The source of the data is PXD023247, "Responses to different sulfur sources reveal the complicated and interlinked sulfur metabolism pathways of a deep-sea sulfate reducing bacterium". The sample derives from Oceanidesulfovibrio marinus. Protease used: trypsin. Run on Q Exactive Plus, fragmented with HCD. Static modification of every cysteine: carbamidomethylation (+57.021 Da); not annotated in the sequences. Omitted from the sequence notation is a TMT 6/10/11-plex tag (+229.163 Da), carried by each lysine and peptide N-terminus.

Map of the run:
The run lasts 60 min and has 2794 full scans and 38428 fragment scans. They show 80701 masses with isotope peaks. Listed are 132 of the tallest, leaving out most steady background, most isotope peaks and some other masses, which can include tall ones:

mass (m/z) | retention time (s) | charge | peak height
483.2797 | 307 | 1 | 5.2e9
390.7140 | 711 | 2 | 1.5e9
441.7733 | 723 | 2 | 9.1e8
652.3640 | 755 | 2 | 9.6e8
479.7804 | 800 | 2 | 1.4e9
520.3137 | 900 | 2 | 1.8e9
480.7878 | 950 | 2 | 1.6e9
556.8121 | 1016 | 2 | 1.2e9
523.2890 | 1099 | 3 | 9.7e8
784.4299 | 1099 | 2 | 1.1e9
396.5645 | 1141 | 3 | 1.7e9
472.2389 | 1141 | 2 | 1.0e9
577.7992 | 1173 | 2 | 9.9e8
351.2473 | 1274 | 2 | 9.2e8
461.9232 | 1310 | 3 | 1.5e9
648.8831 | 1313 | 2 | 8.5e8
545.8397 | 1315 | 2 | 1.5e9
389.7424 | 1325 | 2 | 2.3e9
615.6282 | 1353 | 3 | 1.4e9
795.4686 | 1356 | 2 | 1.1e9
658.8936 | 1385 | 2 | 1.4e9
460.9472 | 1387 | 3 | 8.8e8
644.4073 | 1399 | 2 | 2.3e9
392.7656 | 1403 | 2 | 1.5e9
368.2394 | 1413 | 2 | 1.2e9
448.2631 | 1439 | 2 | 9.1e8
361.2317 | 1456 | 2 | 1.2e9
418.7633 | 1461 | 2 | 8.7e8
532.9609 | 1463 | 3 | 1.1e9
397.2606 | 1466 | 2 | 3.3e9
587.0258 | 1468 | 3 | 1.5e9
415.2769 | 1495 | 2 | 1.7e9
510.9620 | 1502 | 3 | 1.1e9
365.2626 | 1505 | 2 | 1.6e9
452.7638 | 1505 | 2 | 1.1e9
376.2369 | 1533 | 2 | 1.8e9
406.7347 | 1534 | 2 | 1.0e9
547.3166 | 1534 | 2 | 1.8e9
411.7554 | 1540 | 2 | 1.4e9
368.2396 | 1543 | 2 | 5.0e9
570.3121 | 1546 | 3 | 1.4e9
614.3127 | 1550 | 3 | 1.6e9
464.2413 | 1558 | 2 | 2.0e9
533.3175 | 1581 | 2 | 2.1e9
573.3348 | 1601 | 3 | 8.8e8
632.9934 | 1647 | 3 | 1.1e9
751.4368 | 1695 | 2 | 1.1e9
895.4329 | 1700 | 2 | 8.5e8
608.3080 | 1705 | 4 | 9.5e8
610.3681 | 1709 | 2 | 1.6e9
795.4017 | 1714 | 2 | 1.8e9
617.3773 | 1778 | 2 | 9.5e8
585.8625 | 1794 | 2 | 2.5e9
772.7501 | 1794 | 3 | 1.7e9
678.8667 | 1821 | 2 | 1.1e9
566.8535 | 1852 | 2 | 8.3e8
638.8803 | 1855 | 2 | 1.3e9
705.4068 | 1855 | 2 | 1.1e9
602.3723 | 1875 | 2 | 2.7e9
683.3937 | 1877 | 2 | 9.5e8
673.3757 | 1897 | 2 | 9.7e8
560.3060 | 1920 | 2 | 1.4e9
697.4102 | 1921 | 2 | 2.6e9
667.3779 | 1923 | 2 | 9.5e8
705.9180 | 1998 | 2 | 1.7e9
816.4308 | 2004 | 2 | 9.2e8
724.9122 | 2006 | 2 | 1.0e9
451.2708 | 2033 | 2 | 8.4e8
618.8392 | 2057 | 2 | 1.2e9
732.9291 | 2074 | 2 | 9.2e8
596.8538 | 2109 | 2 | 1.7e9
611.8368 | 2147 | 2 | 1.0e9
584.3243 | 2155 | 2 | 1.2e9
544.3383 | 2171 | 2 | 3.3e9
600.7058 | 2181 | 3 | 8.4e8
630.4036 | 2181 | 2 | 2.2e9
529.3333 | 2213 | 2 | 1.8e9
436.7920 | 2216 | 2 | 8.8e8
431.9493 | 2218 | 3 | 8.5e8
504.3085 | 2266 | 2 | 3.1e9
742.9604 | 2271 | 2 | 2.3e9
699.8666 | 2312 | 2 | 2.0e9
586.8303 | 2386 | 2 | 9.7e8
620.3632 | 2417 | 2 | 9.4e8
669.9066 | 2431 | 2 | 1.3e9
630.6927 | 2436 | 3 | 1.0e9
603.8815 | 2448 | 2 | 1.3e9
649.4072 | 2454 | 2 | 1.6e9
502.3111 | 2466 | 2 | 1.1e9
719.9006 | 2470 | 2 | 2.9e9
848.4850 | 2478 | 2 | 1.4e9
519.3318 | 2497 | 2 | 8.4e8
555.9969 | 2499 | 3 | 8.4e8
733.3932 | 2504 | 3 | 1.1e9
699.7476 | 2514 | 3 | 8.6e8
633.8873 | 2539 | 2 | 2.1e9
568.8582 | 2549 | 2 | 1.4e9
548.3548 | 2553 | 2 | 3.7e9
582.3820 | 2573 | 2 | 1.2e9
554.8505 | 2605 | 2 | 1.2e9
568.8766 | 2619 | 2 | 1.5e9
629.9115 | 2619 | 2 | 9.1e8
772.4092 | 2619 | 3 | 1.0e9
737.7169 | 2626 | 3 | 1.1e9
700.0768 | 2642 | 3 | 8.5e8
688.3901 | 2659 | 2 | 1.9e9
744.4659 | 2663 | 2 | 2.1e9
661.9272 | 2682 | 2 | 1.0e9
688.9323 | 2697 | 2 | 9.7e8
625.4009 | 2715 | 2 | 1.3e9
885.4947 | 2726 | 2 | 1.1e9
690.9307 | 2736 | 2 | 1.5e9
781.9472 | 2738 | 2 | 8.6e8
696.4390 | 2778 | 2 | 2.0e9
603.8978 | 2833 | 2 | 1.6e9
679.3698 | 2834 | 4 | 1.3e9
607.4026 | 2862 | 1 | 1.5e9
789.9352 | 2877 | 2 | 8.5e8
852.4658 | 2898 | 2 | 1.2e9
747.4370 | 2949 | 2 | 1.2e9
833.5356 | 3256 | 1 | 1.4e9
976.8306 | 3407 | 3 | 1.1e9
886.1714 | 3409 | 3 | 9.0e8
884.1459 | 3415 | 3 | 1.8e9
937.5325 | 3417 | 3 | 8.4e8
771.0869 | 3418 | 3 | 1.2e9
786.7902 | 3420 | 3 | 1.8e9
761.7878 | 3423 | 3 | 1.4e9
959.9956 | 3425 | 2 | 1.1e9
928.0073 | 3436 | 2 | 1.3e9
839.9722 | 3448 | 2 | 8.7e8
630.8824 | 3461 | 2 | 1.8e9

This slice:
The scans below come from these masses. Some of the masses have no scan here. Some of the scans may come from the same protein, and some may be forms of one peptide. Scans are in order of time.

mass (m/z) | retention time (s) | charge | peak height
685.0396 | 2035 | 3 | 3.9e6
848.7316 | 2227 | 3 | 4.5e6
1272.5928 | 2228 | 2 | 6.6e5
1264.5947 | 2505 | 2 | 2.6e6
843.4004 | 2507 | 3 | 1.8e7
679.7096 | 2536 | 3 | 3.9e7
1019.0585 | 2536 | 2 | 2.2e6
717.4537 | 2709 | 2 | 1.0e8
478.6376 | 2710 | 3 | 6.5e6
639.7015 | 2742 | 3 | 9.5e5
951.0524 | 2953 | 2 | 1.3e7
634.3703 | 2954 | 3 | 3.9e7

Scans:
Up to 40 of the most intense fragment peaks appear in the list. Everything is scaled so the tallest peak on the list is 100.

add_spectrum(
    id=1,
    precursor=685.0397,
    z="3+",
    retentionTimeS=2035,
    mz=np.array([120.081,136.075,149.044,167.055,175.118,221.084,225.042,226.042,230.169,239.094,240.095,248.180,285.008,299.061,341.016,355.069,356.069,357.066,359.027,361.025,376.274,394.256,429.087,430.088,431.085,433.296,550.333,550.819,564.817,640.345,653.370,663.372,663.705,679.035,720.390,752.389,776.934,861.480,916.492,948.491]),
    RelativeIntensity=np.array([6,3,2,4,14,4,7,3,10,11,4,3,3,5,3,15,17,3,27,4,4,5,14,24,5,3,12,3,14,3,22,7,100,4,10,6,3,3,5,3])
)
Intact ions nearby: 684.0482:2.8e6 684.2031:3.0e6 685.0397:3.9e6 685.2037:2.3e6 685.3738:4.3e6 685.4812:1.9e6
Annotation:
ion	m/z
immonium Y	136.075
y1	175.118
cleaved tag	230.169
b3^2	394.256
y4	550.333
b6^2	564.817
prec-64^3	663.705
prec-18^3	679.035
b9^2	752.389
y7-64	861.480
Peptide call: AEKPEDLM(ox)DLYVR (90%)
Protein: Glutamyl-tRNA(Gln) amidotransferase subunit A (gatA, A0ABX6NMF5)

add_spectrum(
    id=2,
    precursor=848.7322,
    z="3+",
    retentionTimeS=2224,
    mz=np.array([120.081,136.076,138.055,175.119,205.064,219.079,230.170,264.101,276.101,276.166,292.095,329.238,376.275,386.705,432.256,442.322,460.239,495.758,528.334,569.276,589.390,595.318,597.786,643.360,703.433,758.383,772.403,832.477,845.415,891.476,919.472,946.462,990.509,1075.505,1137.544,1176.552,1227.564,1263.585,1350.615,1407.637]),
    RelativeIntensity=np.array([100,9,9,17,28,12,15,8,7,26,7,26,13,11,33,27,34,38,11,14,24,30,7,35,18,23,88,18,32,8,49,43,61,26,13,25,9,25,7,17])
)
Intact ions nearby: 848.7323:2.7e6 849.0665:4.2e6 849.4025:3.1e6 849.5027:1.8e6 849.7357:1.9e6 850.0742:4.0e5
Annotation:
ion	m/z
immonium F	120.081
immonium Y	136.076
y1	175.119
int. M(ox)G	205.064
int. AM(ox)	219.079
cleaved tag	230.170
int. AM(ox)G	276.101
y2	276.166
int. M(ox)GS	292.095
y4	432.256
b3	528.334
y5	595.318
b4	643.360
y6	758.383
b5	772.403
y7	845.415
a6	891.476
b6	919.472
y8	946.462
b7	990.509
y9	1075.505
b8	1137.544
y10	1176.552
y11	1263.585
y12	1350.615
y13	1407.637
Peptide call: ANLDEFAM(ox)GSSTETSYYGVTR (99%)
Protein: Glutamyl-tRNA(Gln) amidotransferase subunit A (gatA, A0ABX6NMF5)

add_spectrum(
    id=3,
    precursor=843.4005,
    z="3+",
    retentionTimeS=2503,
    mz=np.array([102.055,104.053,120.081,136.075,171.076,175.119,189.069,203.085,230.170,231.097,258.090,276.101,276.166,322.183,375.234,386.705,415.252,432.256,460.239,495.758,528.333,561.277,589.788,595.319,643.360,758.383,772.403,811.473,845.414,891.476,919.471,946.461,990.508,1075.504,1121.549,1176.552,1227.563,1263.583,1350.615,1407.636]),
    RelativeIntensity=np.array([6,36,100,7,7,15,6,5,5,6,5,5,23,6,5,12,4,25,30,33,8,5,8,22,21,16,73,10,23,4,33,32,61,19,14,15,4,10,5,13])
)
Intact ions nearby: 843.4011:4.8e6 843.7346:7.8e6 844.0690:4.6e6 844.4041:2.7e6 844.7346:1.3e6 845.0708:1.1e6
Compared with scan 2, this peptide measures about 16.00 Da lighter. The peaks in common include that scan's y6, y7, y8, y9, y10, y11, y12 and y13. Shifted by that mass: scan 2's b8 to 1121.549.
Annotation:
ion	m/z
immonium E	102.055
immonium M	104.053
immonium F	120.081
immonium Y	136.075
y1	175.119
int. MG	189.069
int. AM	203.085
cleaved tag	230.170
int. TE	231.097
int. MGS-18	258.090
int. MGS	276.101
y2	276.166
y3	375.234
b2	415.252
y4	432.256
b3	528.333
y5	595.319
b4	643.360
y6	758.383
b5	772.403
y7	845.414
a6	891.476
b6	919.471
y8	946.461
b7	990.508
y9	1075.504
b8	1121.549
y10	1176.552
y11	1263.583
y12	1350.615
y13	1407.636
Peptide call: ANLDEFAMGSSTETSYYGVTR (99%)
Protein: Glutamyl-tRNA(Gln) amidotransferase subunit A (gatA, A0ABX6NMF5)

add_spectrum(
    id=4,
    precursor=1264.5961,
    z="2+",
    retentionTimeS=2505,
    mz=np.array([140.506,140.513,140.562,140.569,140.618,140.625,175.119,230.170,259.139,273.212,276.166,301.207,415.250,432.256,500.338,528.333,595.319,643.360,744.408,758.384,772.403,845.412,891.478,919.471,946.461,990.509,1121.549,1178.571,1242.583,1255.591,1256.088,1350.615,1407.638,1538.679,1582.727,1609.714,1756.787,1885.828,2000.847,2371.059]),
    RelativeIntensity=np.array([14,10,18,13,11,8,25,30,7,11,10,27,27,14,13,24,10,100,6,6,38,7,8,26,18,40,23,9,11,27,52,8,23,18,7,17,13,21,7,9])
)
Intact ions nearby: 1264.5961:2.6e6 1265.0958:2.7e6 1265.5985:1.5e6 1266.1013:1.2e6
The same neutral mass as scan 3, in a different charge state and at about the same time. Recurring here: scan 3's y2, y4, y5, y6, y7, y8, y12 and y13.
Annotation:
ion	m/z
y1	175.119
cleaved tag	230.170
y2-17	259.139
a1	273.212
y2	276.166
b1	301.207
b2	415.250
y4	432.256
a3	500.338
b3	528.333
y5	595.319
b4	643.360
a5	744.408
y6	758.384
b5	772.403
y7	845.412
a6	891.478
b6	919.471
y8	946.461
b7	990.509
b8	1121.549
b9	1178.571
prec-18^2	1255.591
prec-17^2	1256.088
y12	1350.615
y13	1407.638
y14	1538.679
b13	1582.727
y15	1609.714
y16	1756.787
y17	1885.828
y18	2000.847
Peptide call: ANLDEFAMGSSTETSYYGVTR (99%)
Protein: Glutamyl-tRNA(Gln) amidotransferase subunit A (gatA, A0ABX6NMF5)

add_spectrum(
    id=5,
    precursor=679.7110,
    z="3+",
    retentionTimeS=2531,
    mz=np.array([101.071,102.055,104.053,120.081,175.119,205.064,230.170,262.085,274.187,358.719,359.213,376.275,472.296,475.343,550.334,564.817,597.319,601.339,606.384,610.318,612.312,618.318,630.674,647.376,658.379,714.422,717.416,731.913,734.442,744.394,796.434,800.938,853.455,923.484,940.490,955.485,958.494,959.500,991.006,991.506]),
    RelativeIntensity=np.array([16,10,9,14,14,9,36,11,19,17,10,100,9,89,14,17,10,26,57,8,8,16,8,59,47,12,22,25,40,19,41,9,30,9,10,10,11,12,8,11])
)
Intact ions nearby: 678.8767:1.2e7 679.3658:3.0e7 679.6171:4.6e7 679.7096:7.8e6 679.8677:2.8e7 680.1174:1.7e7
Against scan 1, this peptide measures about 15.99 Da lighter. Shared peaks include that scan's b6^2, y1 and y4. Moved by the same mass, divided by the ion's charge: that scan's b9^2 to 744.394.
Annotation:
ion	m/z
immonium E	102.055
immonium M	104.053
y1	175.119
cleaved tag	230.170
y2	274.187
y4	550.334
b6^2	564.817
b9^2	744.394
b10^2	800.938
b12-17^2	923.484
Peptide call: AEKPEDLMDLYVR (90%)
Protein: Glutamyl-tRNA(Gln) amidotransferase subunit A (gatA, A0ABX6NMF5)
Likely interfering peptide: EIELEDKFENM(ox)GAQMVK (4+, m/z 679.37): y1 376.275, b2 472.296, y2 475.343, b3 601.339, y3 606.384, b4 714.422, y4 734.442, b6 958.494

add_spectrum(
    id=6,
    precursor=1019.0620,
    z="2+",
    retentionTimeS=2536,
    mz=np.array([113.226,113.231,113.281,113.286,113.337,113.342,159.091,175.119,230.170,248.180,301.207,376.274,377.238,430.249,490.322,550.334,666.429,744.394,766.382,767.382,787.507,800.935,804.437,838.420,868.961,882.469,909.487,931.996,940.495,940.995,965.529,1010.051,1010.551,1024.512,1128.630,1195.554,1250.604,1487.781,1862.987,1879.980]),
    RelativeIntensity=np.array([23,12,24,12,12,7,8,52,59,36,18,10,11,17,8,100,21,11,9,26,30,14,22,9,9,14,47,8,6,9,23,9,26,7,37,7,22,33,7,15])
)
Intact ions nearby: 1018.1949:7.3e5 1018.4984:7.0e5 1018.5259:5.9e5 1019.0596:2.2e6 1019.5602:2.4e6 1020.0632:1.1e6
Same neutral mass as scan 5, at another charge and at about the same time. Shared peaks include that scan's b9^2, b10^2, y1 and y4.
Annotation:
ion	m/z
y1	175.119
cleaved tag	230.170
b1	301.207
b2	430.249
y4	550.334
b9^2	744.394
b3	787.507
b10^2	800.935
y11^2	804.437
y12^2	868.961
b11^2	882.469
y7	909.487
b12^2	931.996
prec-18^2	1010.051
prec-17^2	1010.551
y8	1024.512
b6	1128.630
y10	1250.604
b9	1487.781
b12	1862.987
Peptide call: AEKPEDLMDLYVR (99%)
Protein: Glutamyl-tRNA(Gln) amidotransferase subunit A (gatA, A0ABX6NMF5)

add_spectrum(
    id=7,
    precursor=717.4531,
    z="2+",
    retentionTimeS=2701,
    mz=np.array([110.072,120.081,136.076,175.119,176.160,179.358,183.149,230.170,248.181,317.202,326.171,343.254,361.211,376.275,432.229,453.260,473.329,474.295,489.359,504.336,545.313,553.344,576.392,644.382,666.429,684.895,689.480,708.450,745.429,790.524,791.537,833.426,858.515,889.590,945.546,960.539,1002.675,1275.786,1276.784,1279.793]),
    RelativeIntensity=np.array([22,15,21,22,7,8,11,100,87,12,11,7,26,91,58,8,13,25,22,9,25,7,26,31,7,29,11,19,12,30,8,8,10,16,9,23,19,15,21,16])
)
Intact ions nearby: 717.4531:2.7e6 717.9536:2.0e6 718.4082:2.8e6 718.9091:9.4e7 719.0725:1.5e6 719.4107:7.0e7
Annotation:
ion	m/z
cleaved tag	230.170
b1	317.202
y1	376.275
b2	432.229
y2	489.359
b3	545.313
y3	576.392
b4	644.382
y4	689.480
prec-18^2	708.450
b5	745.429
y5	790.524
b6	858.515
y6	889.590
b7	945.546
y7	1002.675
Peptide call: SDLVTLSLK (99%)
Protein: Glutamyl-tRNA(Gln) amidotransferase subunit A (gatA, A0ABX6NMF5)

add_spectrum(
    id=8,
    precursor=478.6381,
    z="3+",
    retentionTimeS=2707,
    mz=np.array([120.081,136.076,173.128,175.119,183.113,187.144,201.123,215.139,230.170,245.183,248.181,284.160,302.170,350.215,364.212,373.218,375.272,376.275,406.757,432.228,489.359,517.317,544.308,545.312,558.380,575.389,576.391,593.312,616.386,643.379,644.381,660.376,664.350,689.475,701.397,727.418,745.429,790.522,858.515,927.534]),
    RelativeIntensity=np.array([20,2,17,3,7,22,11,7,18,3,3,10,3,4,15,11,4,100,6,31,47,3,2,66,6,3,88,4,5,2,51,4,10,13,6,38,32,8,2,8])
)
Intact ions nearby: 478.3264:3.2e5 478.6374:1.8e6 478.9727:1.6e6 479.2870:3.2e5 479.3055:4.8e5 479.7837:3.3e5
The same neutral mass as scan 7, in a different charge state and at about the same time. Shared peaks include scan 7's b4, b5, b6, y1, y2, y3, y4 and y5.
Annotation:
ion	m/z
int. VT-28	173.128
int. VT-18	183.113
int. TL-28	187.144
int. VT	201.123
int. TL	215.139
cleaved tag	230.170
y2^2	245.183
int. TLS-18	284.160
int. TLS	302.170
y1	376.275
b2	432.228
y2	489.359
a3	517.317
b3	545.312
y3-18	558.380
y3	576.391
a4	616.386
b4	644.381
y4	689.475
b5-18	727.418
b5	745.429
y5	790.522
b6	858.515
b7-18	927.534
Peptide call: SDLVTLSLK (99%)
Protein: Glutamyl-tRNA(Gln) amidotransferase subunit A (gatA, A0ABX6NMF5)

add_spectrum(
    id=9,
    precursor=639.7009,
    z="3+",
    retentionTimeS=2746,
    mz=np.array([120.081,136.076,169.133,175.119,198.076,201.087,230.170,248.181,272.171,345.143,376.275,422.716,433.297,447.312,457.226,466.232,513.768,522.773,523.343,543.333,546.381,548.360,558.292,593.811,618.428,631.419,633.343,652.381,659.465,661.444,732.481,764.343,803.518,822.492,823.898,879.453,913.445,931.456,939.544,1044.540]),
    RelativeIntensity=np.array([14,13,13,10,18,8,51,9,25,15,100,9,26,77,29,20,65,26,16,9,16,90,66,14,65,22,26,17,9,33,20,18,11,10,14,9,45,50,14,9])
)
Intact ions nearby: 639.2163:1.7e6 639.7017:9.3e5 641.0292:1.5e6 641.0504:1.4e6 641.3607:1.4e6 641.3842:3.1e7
Annotation:
ion	m/z
cleaved tag	230.170
y1	376.275
y2	433.297
y3	546.381
y4	659.465
b6	764.343
Peptide call: GGESGM(ox)PVGLQLIGK (90%)
Protein: Glutamyl-tRNA(Gln) amidotransferase subunit A (gatA, A0ABX6NMF5)

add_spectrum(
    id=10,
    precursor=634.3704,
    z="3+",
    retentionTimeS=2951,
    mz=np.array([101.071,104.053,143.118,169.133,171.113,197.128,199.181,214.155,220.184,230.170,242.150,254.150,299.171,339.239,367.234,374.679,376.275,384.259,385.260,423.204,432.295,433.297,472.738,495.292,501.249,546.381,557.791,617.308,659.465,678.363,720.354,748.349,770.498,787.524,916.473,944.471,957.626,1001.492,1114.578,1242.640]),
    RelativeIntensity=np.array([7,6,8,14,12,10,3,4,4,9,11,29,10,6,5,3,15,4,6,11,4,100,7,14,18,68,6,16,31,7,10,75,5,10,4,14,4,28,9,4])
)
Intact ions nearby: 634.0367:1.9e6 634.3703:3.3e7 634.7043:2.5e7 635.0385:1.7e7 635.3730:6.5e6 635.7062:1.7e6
Compared with scan 9, this peptide measures about 15.99 Da lighter. Recurring here: that scan's y1, y2, y3 and y4. Shifted by that mass: scan 9's b6 to 748.349.
Annotation:
ion	m/z
immonium Q	101.071
immonium M	104.053
int. GL-28	143.118
int. PV-28	169.133
int. GL	171.113
int. PV	197.128
int. LQ-28	214.155
cleaved tag	230.170
int. LQ	242.150
int. PVG	254.150
int. GLQ	299.171
int. PVGL	367.234
y1	376.275
y2	433.297
int. PVGLQ	495.292
y3	546.381
b5	617.308
y4	659.465
a6	720.354
b6	748.349
y5-17	770.498
y5	787.524
a8	916.473
b8	944.471
y7	957.626
b9	1001.492
b10	1114.578
b11	1242.640
Peptide call: GGESGMPVGLQLIGK (99%)
Protein: Glutamyl-tRNA(Gln) amidotransferase subunit A (gatA, A0ABX6NMF5)

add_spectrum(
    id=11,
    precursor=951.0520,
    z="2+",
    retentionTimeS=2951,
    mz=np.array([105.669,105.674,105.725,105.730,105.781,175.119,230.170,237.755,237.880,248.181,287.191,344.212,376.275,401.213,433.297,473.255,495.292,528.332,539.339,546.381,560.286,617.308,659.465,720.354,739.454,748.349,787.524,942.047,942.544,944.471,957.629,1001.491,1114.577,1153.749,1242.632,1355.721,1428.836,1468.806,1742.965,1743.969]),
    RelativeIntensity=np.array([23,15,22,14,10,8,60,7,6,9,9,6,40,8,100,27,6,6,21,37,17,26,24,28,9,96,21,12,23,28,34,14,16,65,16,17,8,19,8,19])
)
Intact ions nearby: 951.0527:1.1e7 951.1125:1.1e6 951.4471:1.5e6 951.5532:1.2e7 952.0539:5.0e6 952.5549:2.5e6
The same neutral mass as scan 10, in a different charge state and at about the same time. Recurring here: scan 10's b10, b11, y1, y2, y3, y4, y5 and y7.
Annotation:
ion	m/z
cleaved tag	230.170
b1	287.191
b2	344.212
y1	376.275
y2	433.297
b3	473.255
int. PVGLQ	495.292
y3	546.381
b4	560.286
b5	617.308
y4	659.465
a6	720.354
b6	748.349
y5	787.524
prec-18^2	942.047
prec-17^2	942.544
b8	944.471
y7	957.629
b9	1001.491
b10	1114.577
y9	1153.749
b11	1242.632
b12	1355.721
y12	1428.836
b13	1468.806
Peptide call: GGESGMPVGLQLIGK (99%)
Protein: Glutamyl-tRNA(Gln) amidotransferase subunit A (gatA, A0ABX6NMF5)

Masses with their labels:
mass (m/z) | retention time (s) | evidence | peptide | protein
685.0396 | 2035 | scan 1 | AEKPEDLM(ox)DLYVR | gatA
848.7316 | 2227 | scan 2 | ANLDEFAM(ox)GSSTETSYYGVTR | gatA
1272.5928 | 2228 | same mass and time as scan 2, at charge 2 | ANLDEFAM(ox)GSSTETSYYGVTR | gatA
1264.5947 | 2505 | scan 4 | ANLDEFAMGSSTETSYYGVTR | gatA
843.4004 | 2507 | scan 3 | ANLDEFAMGSSTETSYYGVTR | gatA
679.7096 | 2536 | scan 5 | AEKPEDLMDLYVR | gatA
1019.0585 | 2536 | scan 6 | AEKPEDLMDLYVR | gatA
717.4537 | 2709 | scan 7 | SDLVTLSLK | gatA
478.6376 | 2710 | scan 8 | SDLVTLSLK | gatA
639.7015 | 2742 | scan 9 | GGESGM(ox)PVGLQLIGK | gatA
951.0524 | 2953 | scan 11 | GGESGMPVGLQLIGK | gatA
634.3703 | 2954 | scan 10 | GGESGMPVGLQLIGK | gatA

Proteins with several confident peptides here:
- Scans 1, 2, 3, 4, 5, 6, 7, 8, 9, 10 and 11: 4 peptides of Glutamyl-tRNA(Gln) amidotransferase subunit A (gatA, A0ABX6NMF5). These scans cover residues 2-10, 121-141, 334-346 and 447-461 of its 490 residues.